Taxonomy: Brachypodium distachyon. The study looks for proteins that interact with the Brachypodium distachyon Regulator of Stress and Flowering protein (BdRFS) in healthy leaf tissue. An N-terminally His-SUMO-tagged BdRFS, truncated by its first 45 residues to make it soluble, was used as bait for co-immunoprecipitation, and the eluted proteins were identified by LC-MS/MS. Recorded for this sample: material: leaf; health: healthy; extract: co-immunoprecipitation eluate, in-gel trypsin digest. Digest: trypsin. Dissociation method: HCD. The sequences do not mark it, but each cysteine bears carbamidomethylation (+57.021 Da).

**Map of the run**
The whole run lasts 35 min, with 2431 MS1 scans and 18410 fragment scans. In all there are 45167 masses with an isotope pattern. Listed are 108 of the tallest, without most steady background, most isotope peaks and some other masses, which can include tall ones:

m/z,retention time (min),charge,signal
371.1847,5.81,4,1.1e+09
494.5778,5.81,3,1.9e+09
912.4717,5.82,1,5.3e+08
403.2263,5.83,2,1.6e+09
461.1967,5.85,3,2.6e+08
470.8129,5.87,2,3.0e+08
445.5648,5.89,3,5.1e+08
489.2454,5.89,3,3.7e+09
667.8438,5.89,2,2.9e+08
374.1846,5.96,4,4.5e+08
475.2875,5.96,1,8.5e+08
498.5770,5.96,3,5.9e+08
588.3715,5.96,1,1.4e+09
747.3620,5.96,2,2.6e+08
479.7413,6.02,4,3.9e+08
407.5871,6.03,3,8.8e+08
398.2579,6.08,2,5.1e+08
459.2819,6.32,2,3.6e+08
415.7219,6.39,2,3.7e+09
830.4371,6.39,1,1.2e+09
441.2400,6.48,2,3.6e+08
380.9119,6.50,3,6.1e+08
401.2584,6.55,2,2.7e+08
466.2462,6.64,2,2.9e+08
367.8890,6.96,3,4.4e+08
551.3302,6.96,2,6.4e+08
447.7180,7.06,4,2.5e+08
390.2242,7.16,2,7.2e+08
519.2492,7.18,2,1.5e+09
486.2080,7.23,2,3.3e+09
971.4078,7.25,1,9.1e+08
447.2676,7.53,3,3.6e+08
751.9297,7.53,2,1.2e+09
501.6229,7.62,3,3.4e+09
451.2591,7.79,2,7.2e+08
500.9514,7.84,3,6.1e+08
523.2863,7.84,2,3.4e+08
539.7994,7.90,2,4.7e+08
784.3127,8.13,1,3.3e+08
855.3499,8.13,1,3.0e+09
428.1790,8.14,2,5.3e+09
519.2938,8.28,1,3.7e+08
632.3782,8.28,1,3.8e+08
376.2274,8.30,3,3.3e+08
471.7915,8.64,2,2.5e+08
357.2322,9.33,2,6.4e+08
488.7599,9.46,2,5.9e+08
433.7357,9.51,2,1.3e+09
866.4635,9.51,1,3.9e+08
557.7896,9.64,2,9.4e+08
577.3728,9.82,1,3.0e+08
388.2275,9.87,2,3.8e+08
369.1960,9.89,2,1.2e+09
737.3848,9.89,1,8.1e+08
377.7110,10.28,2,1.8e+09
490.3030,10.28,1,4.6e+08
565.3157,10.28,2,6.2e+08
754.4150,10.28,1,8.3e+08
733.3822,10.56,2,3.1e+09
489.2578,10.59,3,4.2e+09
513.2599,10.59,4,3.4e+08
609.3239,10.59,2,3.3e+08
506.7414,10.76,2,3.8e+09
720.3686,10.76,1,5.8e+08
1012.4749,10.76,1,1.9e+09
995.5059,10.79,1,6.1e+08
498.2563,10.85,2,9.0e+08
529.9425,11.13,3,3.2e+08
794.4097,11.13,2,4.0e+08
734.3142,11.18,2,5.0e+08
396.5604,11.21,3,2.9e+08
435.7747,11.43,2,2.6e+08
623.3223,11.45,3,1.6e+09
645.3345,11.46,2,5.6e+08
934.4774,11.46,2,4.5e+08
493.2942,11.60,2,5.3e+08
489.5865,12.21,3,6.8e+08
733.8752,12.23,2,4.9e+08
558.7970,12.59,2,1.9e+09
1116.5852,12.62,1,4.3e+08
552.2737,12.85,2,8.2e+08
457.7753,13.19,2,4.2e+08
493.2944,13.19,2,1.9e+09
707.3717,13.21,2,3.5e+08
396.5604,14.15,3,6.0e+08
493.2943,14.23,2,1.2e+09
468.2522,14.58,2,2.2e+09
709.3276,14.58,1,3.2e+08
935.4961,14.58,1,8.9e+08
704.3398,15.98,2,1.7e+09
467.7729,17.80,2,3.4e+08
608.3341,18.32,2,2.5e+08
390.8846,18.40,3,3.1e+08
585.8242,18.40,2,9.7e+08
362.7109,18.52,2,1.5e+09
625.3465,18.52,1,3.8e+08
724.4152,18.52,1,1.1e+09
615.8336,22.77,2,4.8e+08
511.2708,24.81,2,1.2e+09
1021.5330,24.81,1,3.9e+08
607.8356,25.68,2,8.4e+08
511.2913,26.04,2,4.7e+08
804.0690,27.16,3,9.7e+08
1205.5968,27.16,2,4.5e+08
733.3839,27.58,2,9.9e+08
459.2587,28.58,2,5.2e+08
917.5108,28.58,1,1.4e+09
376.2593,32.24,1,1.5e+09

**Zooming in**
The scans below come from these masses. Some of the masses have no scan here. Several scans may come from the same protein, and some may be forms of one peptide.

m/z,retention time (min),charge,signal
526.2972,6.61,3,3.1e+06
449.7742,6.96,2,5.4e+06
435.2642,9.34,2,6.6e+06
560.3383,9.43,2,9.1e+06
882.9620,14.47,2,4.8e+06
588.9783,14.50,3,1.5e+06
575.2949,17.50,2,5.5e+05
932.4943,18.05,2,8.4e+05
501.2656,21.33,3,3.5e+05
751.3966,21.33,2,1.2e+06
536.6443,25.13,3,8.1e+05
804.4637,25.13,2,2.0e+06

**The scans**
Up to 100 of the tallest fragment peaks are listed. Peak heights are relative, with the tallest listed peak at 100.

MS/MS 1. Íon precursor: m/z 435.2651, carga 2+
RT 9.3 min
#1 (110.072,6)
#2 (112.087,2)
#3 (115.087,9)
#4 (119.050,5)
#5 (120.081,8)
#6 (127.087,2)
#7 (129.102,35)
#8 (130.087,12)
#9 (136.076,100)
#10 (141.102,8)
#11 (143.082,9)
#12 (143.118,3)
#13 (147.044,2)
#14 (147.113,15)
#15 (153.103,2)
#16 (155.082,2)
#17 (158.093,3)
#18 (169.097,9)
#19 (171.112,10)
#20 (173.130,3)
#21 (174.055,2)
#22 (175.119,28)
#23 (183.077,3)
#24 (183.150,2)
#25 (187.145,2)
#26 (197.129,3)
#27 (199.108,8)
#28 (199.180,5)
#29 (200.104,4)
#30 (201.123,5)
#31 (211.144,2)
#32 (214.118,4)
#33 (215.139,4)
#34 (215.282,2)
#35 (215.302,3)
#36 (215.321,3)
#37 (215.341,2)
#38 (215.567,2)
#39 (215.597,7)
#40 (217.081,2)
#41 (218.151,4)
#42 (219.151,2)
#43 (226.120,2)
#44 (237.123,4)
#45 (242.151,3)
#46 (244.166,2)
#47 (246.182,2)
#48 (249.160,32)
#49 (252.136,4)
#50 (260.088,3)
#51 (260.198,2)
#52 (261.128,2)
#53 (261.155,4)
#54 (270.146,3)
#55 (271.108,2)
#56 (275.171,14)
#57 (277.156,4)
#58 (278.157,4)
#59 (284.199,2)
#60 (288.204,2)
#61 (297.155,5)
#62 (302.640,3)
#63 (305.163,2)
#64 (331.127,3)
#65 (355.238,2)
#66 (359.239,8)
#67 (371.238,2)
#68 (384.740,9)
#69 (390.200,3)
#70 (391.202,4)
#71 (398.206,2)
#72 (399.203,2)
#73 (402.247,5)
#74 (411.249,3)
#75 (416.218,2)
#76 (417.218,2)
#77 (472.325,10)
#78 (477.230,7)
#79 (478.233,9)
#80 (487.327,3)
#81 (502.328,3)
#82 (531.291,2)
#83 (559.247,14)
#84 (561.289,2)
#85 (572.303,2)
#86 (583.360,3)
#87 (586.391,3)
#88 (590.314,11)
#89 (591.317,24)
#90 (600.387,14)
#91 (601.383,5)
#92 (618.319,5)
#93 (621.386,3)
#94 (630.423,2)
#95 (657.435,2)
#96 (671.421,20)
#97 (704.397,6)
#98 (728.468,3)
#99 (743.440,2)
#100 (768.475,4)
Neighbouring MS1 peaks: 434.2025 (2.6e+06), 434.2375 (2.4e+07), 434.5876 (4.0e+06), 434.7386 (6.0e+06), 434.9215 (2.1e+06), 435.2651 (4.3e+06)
Labelled peaks:
- imm. R-NH3, 112.087
- y1-NH3, 158.093
- a2, 171.112
- y1, 175.119
- b2, 199.108
- a3, 242.151
- b3-H2O, 252.136
- b3, 270.146
- y2, 288.204
- internal-PAQ, 297.155
- y3, 359.239
- y7²⁺, 384.740
- b4, 398.206
- y4, 472.325
- y5-NH3, 583.360
- y5, 600.387
- y6, 671.421
- y7, 768.475
Proposed peptide: TPAQIALR (99%)
From: a variant or close relative of NADP-dependent oxidoreductase domain-containing protein (LOC100821904, I1HTD1)

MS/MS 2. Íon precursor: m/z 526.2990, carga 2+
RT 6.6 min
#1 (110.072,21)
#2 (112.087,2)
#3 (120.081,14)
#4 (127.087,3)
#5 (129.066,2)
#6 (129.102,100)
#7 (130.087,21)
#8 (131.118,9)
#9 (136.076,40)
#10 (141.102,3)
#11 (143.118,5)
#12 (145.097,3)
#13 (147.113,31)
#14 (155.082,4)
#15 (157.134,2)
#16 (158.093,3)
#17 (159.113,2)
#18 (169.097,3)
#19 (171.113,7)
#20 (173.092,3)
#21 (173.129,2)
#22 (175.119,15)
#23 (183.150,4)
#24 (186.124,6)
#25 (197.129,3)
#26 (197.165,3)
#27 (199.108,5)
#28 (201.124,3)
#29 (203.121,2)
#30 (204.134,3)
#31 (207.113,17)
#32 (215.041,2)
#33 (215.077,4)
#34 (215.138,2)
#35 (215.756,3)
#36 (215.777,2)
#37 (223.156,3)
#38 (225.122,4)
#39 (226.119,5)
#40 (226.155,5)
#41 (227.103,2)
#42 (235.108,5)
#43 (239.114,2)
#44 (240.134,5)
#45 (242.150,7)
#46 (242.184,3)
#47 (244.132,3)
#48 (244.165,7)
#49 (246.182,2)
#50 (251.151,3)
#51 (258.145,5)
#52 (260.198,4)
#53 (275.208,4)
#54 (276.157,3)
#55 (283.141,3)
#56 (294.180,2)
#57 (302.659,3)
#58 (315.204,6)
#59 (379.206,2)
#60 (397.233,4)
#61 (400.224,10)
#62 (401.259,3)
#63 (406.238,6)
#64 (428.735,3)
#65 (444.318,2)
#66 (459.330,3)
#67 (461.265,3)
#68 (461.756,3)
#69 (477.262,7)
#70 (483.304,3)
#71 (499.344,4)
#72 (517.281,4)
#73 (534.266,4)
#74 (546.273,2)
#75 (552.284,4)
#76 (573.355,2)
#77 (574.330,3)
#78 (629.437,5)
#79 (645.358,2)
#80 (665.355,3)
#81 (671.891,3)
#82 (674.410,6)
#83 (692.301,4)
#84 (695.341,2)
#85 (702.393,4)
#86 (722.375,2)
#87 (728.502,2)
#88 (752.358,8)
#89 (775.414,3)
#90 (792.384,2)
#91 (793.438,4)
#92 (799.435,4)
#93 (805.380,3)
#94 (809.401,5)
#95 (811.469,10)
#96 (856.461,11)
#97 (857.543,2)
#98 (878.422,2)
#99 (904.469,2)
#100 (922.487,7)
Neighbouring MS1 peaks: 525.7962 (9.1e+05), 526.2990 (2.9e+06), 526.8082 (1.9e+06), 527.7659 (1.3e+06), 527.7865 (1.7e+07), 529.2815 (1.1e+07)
Labelled peaks:
- imm. F, 120.081
- y1-H2O, 129.102
- y1-NH3, 130.087
- y1, 147.113
- b2, 242.184
- y2, 246.182
- y5-H2O²⁺, 258.145
- y8²⁺, 461.756
- precursor-NH3²⁺, 517.281
- y7-NH3, 792.384
- y7, 809.401
- b8, 904.469
- y8, 922.487
Proposed peptide: KLFEEGTVK as its M+1 isotope (90%)
From: NADP-dependent oxidoreductase domain-containing protein (LOC100821904, I1HTD1)

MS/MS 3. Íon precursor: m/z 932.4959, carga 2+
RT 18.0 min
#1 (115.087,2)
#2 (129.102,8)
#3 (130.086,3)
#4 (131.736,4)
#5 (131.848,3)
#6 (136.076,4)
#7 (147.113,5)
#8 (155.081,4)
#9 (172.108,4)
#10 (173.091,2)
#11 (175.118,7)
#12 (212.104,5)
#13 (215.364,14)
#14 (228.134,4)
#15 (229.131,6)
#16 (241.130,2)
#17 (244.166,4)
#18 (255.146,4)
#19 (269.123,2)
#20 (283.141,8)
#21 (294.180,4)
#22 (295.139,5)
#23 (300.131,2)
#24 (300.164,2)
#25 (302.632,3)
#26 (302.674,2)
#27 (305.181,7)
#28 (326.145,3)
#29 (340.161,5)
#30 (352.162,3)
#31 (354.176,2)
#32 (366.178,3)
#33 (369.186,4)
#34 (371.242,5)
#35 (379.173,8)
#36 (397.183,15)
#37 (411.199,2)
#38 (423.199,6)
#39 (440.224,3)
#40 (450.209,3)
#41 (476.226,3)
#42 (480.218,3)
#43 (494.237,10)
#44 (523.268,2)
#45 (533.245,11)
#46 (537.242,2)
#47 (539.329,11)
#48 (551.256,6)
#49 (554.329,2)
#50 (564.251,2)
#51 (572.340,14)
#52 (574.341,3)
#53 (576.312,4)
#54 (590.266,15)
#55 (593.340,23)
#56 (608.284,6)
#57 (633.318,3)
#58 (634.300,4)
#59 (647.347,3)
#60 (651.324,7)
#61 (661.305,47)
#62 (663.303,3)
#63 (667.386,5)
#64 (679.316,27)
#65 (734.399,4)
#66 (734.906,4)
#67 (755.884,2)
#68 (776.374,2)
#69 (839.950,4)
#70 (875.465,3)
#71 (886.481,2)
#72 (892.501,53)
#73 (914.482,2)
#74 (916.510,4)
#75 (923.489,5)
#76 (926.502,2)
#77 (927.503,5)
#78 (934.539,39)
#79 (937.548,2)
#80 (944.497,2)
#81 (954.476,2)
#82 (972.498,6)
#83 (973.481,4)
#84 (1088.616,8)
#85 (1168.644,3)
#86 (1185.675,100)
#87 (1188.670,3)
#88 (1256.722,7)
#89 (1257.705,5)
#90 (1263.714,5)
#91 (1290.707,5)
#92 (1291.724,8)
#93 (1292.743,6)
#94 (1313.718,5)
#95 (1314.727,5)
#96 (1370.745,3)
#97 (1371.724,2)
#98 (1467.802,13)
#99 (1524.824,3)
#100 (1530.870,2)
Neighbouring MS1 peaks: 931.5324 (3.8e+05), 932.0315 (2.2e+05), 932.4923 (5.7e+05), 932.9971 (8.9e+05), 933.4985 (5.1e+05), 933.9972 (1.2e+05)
Labelled peaks:
- internal-GP, 155.081
- internal-GGP, 212.104
- a4, 255.146
- internal-GGPG, 269.123
- b4, 283.141
- internal-PPV, 294.180
- b5, 340.161
- internal-PGAGA, 354.176
- internal-PGGPG, 366.178
- a6, 369.186
- y3, 371.242
- b6-H2O, 379.173
- b6, 397.183
- internal-PGGPGG, 423.199
- b7-H2O, 476.226
- b7, 494.237
- b8-H2O, 533.245
- y5, 539.329
- b8, 551.256
- b9-H2O, 590.266
- y13²⁺, 593.340
- b9, 608.284
- a10, 651.324
- b10-H2O, 661.305
- y7, 667.386
- b10, 679.316
- y17²⁺, 734.399
- y17²⁺ M+1, 734.906
- b11, 776.374
- y20²⁺, 839.950
- y10-NH3, 875.465
- y10, 892.501
- precursor-H2O²⁺, 923.489
- a13, 944.497
- b13-H2O, 954.476
- b13, 972.498
- y12, 1088.616
- y13-NH3, 1168.644
- y13, 1185.675
- y14, 1256.722
- y15, 1313.718
- y15 M+1, 1314.727
- y16, 1370.745
- y17, 1467.802
- y18, 1524.824
Proposed peptide: AGGPGGPGGAPPVPGAGAPAPRV (99%)
From: 40S ribosomal protein S26 (LOC100834999, I1GLN7)
Probably co-isolated: LSGGQVVREPGPLPGIGTK/2 at m/z 931.53, with y1 147.113, y3 305.181, y6 572.340, b9 926.502, b13 1290.707

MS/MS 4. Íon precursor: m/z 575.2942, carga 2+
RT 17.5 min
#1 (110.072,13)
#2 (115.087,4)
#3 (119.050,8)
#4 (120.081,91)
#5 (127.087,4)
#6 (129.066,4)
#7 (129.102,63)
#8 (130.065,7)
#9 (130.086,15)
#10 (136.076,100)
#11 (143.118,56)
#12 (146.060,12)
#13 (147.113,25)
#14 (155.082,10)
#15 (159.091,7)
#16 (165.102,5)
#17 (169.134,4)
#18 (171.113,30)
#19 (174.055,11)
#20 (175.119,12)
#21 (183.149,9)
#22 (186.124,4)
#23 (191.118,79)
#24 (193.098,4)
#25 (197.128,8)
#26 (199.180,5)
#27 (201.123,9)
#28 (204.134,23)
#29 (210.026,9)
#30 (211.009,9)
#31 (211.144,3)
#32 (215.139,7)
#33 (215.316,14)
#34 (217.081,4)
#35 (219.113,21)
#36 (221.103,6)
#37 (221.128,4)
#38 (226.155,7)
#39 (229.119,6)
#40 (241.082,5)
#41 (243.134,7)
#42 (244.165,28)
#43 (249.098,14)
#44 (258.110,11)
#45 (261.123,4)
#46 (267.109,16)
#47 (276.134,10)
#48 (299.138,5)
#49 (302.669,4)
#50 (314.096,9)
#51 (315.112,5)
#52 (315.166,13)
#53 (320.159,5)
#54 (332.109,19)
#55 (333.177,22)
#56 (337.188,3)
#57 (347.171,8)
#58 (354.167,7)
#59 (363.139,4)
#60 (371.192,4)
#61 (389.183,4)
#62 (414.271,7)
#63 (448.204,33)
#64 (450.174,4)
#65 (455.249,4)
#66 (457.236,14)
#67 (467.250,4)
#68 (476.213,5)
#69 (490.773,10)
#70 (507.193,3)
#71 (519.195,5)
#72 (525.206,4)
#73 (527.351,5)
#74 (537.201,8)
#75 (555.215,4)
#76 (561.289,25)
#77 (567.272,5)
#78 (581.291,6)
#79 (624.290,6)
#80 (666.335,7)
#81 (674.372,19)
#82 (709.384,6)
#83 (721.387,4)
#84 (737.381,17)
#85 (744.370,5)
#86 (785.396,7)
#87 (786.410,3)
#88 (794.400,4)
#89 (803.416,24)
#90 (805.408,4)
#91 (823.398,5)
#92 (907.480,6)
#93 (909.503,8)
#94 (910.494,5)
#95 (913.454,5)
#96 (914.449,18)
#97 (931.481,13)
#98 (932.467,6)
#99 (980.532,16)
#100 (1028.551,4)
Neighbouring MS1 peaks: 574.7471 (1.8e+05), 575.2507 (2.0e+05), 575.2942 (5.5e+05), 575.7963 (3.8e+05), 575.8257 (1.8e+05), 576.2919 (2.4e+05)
Labelled peaks:
- imm. F, 120.081
- y1-H2O, 129.102
- y1-NH3, 130.086
- y1, 147.113
- y2-H2O, 186.124
- a2, 191.118
- y2, 204.134
- b2, 219.113
- y3-H2O, 315.166
- y3, 333.177
- b3, 347.171
- internal-QEL, 371.192
- y4, 448.204
- y8-H2O²⁺, 457.236
- b4, 476.213
- y5, 561.289
- y6, 674.372
- y7, 803.416
- y8-H2O, 913.454
- y8-NH3, 914.449
- y8, 931.481
Proposed peptide: AFQELIDEGK (99%)
From: NADP-dependent oxidoreductase domain-containing protein (LOC100830287, I1GQB3)
Probably co-isolated: GIAGGMHIGLPK/2 at m/z 575.83, with b2 171.113, y2 244.165, y4 414.271, b7 624.290, b8 737.381, b9 794.400, b10 907.480, y9 909.503, y10 980.532

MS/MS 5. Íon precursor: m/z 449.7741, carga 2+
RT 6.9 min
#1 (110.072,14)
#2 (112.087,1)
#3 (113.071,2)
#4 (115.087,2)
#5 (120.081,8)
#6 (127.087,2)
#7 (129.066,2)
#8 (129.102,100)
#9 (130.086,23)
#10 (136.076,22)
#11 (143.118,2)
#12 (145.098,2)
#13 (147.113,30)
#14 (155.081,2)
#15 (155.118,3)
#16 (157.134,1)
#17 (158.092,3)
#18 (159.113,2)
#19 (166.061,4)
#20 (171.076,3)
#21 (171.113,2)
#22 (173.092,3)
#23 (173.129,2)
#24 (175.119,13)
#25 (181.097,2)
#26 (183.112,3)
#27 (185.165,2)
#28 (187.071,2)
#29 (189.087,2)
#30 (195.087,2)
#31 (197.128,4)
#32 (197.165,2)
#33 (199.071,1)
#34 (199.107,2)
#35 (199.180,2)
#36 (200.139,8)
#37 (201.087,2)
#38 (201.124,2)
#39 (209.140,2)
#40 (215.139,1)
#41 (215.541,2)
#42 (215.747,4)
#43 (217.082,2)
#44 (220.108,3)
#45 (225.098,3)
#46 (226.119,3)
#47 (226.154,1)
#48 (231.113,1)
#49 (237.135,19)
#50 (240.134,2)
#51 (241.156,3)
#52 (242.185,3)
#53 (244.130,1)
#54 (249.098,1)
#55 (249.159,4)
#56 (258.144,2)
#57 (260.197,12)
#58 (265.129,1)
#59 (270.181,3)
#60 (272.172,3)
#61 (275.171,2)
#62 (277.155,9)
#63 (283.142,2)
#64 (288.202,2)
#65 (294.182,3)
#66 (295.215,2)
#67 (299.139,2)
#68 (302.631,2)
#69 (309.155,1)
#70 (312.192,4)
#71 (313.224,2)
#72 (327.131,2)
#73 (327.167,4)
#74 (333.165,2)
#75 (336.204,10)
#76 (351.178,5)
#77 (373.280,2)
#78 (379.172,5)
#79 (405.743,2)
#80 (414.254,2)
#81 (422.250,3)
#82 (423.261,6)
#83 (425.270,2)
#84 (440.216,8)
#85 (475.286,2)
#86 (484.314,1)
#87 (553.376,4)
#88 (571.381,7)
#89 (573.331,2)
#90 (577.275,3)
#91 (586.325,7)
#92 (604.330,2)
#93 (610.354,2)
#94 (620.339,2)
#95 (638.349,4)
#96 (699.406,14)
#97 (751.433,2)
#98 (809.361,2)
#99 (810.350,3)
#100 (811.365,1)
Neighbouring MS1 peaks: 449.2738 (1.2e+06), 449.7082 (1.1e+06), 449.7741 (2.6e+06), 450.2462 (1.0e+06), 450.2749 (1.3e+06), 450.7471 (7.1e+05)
Labelled peaks:
- y1-H2O, 129.102
- y1-NH3, 130.086
- imm. Y, 136.076
- y1, 147.113
- b2-NH3, 183.112
- b2, 200.139
- y2-H2O, 242.185
- y2, 260.197
- b3-H2O, 295.215
- b3, 313.224
- y6-NH3²⁺, 405.743
- y6²⁺, 414.254
- y3, 423.261
- internal-LYY, 440.216
- y4, 586.325
- y5, 699.406
Proposed peptide: AKLYYLK (99%)
From: Uncharacterized protein (LOC100842552, I1IC53)

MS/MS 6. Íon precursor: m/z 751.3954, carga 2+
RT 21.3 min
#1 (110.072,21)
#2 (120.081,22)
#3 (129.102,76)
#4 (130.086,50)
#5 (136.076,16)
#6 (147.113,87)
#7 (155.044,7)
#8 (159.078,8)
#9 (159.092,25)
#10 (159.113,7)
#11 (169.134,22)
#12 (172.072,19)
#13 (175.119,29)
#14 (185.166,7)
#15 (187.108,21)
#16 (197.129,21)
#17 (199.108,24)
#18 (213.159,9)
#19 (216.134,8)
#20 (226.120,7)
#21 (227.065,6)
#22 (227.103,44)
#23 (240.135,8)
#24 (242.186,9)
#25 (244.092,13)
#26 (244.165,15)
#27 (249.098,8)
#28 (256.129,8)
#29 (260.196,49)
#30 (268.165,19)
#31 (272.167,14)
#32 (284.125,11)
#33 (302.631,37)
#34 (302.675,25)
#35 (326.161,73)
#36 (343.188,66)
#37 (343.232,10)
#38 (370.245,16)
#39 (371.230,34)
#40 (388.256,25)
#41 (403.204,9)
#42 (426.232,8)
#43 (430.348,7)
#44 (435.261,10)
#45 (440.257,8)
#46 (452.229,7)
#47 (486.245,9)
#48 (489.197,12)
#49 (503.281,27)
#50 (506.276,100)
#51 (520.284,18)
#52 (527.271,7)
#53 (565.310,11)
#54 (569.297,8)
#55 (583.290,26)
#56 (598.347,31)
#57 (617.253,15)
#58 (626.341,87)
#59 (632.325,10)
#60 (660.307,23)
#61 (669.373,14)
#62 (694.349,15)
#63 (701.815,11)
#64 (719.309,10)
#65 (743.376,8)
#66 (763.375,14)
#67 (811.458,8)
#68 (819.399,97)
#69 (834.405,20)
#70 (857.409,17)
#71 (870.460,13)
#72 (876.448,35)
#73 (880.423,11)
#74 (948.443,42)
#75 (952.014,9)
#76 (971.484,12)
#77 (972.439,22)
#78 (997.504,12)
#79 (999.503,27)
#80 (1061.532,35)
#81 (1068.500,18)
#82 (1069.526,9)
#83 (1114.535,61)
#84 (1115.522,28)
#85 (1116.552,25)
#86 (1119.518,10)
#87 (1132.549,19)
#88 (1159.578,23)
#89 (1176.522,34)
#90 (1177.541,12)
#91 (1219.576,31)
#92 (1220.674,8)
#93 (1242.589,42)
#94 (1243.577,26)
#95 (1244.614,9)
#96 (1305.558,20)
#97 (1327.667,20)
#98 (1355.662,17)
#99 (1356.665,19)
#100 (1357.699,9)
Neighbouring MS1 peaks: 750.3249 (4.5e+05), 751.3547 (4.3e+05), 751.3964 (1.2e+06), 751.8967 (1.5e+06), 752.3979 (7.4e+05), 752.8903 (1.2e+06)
Labelled peaks:
- imm. F, 120.081
- y1-H2O, 129.102
- y1-NH3, 130.086
- y1, 147.113
- imm. W, 159.092
- y2-H2O, 242.186
- y2, 260.196
- b2-NH3, 326.161
- b2, 343.188
- y3-H2O, 370.245
- y3-NH3, 371.230
- y3, 388.256
- internal-PFED, 489.197
- y4, 503.281
- b4, 527.271
- a5, 598.347
- internal-PFEDQ, 617.253
- b5, 626.341
- y5, 632.325
- b7, 870.460
- y7, 876.448
- b8, 999.503
- b9, 1114.535
- b10, 1242.589
- b11, 1355.662
- b11 M+1, 1356.665
Proposed peptide: WRPSVPFEDQLK (99%)
From: NADP-dependent oxidoreductase domain-containing protein (LOC100830287, I1GQB3)
Probably co-isolated: VPEGFDYELYNR/2 at m/z 751.35, with y1 175.119, b2 197.129, y3 452.229, y4 565.310, y5 694.349, y6 857.409, y7 972.439

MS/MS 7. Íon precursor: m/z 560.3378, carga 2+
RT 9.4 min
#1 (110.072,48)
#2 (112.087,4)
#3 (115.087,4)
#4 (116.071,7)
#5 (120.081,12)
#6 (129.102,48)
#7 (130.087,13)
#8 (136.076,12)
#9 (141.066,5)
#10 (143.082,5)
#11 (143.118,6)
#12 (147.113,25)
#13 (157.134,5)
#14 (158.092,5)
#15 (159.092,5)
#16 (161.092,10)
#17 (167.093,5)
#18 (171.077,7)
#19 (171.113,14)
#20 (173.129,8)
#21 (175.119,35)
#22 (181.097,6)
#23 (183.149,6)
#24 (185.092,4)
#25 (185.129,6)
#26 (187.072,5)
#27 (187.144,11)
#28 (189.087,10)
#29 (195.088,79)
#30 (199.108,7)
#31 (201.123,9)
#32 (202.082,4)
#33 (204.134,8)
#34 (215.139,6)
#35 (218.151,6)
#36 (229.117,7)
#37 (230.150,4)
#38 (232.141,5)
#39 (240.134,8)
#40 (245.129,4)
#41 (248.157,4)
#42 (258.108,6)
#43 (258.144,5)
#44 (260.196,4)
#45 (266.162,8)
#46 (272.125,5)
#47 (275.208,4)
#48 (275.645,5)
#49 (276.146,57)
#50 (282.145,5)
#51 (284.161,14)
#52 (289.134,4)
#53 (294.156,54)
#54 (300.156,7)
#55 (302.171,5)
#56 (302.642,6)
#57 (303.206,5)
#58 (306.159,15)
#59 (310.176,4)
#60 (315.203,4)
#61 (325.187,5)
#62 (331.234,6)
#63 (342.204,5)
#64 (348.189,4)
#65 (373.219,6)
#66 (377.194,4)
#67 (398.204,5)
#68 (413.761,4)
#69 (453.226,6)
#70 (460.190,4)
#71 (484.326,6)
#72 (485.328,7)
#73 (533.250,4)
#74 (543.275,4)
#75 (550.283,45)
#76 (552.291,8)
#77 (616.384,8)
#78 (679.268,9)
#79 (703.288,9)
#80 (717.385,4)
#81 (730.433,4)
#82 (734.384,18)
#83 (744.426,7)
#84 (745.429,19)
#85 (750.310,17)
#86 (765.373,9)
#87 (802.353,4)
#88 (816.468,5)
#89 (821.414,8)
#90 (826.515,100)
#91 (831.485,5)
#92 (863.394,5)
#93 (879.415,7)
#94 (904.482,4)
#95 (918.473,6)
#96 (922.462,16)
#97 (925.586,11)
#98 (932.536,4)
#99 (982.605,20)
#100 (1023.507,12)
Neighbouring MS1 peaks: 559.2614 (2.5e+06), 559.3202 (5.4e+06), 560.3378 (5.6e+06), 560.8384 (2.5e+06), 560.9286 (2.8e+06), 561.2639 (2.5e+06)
Labelled peaks:
- imm. H, 110.072
- imm. R-NH3, 112.087
- y1-NH3, 158.092
- a2, 167.093
- y1, 175.119
- b2, 195.088
- a3, 266.162
- b3-H2O, 276.146
- b3, 294.156
- y8²⁺, 413.761
- y6, 616.384
- y8, 826.515
- y9, 925.586
- y10, 982.605
Proposed peptide: HGVPIATVAVR (98%)
From: NADP-dependent oxidoreductase domain-containing protein (LOC100826498, A0A0Q3PQ32)

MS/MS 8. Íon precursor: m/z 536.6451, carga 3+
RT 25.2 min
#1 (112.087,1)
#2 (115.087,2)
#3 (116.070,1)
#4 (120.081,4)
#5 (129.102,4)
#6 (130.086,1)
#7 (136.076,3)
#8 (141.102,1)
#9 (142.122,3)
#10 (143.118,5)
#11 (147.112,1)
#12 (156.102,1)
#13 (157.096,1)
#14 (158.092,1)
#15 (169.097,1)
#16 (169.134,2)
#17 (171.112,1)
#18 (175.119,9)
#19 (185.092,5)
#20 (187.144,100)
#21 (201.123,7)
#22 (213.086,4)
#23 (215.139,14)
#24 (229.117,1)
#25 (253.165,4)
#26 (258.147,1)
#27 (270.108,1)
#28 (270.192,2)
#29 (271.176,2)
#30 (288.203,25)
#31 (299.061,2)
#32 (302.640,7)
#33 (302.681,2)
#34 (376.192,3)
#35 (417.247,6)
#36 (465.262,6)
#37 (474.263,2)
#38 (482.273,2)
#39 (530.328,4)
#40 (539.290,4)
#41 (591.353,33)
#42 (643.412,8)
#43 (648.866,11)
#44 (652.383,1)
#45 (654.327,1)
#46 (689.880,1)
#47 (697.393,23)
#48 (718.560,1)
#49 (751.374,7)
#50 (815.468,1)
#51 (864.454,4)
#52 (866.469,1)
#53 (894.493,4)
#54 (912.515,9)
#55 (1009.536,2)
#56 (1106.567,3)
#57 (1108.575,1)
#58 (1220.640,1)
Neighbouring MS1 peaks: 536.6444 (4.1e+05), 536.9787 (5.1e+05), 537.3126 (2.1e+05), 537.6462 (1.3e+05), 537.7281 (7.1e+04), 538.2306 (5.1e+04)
Labelled peaks:
- imm. R-NH3, 112.087
- y1-NH3, 158.092
- y1, 175.119
- internal-PD-CO, 185.092
- a2, 187.144
- internal-DL-CO, 201.123
- internal-PD, 213.086
- b2, 215.139
- internal-DL, 229.117
- internal-PGD, 270.108
- y2-H2O, 270.192
- y2-NH3, 271.176
- y2, 288.203
- y3, 417.247
- y12³⁺, 465.262
- internal-PDLR, 482.273
- y4, 530.328
- y10²⁺, 591.353
- y5, 643.412
- y11²⁺, 648.866
- y12²⁺, 697.393
- y7, 815.468
- y8, 912.515
Proposed peptide: TLPDLRPGDIIELR (99%)
From: Uncharacterized protein (LOC100842552, I1IC53)

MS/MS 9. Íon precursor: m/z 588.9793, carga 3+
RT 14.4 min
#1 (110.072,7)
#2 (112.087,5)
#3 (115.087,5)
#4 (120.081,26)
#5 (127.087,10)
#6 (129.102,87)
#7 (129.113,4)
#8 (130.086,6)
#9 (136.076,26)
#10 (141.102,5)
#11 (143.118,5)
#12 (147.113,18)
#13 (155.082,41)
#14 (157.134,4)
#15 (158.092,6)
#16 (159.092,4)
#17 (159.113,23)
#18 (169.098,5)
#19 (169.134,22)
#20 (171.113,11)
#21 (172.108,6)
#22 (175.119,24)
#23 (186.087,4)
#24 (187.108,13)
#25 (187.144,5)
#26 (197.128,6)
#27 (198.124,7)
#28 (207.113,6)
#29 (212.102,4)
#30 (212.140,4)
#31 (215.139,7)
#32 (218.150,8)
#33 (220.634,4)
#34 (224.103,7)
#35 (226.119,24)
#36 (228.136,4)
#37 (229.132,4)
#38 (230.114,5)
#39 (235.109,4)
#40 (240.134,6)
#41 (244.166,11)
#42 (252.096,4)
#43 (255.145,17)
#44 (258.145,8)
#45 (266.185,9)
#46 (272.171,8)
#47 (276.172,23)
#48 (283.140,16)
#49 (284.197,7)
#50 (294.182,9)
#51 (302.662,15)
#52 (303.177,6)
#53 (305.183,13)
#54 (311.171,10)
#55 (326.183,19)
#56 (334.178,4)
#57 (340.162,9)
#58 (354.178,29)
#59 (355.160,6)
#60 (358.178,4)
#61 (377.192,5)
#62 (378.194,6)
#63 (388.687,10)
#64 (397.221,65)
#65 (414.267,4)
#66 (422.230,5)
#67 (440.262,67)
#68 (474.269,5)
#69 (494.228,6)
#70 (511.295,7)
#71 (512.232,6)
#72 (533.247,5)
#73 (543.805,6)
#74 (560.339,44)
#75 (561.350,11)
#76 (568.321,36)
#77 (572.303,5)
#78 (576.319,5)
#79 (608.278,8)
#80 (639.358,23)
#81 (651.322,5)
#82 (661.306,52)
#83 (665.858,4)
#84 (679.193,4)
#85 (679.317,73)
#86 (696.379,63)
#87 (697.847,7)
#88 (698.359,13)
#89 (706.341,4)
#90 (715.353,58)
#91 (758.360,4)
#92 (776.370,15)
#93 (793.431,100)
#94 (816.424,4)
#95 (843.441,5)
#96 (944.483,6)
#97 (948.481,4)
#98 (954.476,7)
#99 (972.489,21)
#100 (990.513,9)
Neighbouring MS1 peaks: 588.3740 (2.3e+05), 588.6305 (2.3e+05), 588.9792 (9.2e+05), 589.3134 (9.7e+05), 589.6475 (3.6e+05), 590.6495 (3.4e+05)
Against scan 3, this peptide measures about 99.06 Da lighter. Recurring here: that scan's b4, b5, b9, b10, b11 and b13. Shifted by that mass, divided by the ion's charge: scan 3's y5 to 440.262 (y4 here), y7 to 568.321 (y6 here), y10 to 793.431 (y9 here), y13²⁺ to 543.805 (y12²⁺ here).
Labelled peaks:
- imm. R-NH3, 112.087
- internal-GP-CO, 127.087
- imm. R, 129.113
- internal-AP-CO, 141.102
- internal-GP, 155.082
- a3, 158.092
- internal-AP, 169.098
- internal-PV-CO, 169.134
- y3²⁺, 172.108
- y1, 175.119
- b3, 186.087
- internal-PV, 197.128
- internal-GGP, 212.102
- y4²⁺, 220.634
- internal-GAP, 226.119
- internal-APA, 240.134
- y2-NH3, 255.145
- y2, 272.171
- b4, 283.140
- internal-PPV, 294.182
- y3-NH3, 326.183
- b5, 340.162
- internal-PGAGA, 354.178
- y9²⁺, 397.221
- y4, 440.262
- y5, 511.295
- b8-H2O, 533.247
- y12²⁺, 543.805
- y6, 568.321
- b9, 608.278
- y7, 639.358
- a10, 651.322
- b10-H2O, 661.306
- b10, 679.317
- y8, 696.379
- b11-H2O, 758.360
- b11, 776.370
- y9, 793.431
- b13-H2O, 954.476
- b13, 972.489
Proposed peptide: AGGPGGPGGAPPVPGAGAPAPR (99%)
From: 40S ribosomal protein S26 (LOC100834999, I1GLN7)

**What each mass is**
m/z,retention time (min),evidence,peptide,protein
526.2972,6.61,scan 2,KLFEEGTVK as its M+1 isotope,NADP-dependent oxidoreductase domain-containing protein (I1HTD1)
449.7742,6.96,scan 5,AKLYYLK,Uncharacterized protein (I1IC53)
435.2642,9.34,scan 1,TPAQIALR,a variant or close relative of NADP-dependent oxidoreductase domain-containing protein (I1HTD1)
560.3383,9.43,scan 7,HGVPIATVAVR,NADP-dependent oxidoreductase domain-containing protein (A0A0Q3PQ32)
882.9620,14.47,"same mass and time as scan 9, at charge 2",AGGPGGPGGAPPVPGAGAPAPR,40S ribosomal protein S26 (I1GLN7)
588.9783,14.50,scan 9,AGGPGGPGGAPPVPGAGAPAPR,40S ribosomal protein S26 (I1GLN7)
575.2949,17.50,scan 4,AFQELIDEGK,NADP-dependent oxidoreductase domain-containing protein (I1GQB3)
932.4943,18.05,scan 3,AGGPGGPGGAPPVPGAGAPAPRV,40S ribosomal protein S26 (I1GLN7)
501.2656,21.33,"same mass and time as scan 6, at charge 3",WRPSVPFEDQLK,NADP-dependent oxidoreductase domain-containing protein (I1GQB3)
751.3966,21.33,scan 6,WRPSVPFEDQLK,NADP-dependent oxidoreductase domain-containing protein (I1GQB3)
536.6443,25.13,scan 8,TLPDLRPGDIIELR,Uncharacterized protein (I1IC53)
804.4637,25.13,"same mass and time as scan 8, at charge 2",TLPDLRPGDIIELR,Uncharacterized protein (I1IC53)

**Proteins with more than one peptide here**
- Scans 1 and 2: 2 peptides of NADP-dependent oxidoreductase domain-containing protein (LOC100821904, I1HTD1) or of its close relatives.
- Scans 3 and 9: 2 peptides of 40S ribosomal protein S26 (LOC100834999, I1GLN7). These scans cover residues 118-140 of its 140 residues.
- Scans 4 and 6: 2 peptides of NADP-dependent oxidoreductase domain-containing protein (LOC100830287, I1GQB3). These scans cover residues 200-221 of its 405 residues.
- Scans 5 and 8: 2 peptides of Uncharacterized protein (LOC100842552, I1IC53). These scans cover residues 127-140 and 204-210 of its 220 residues.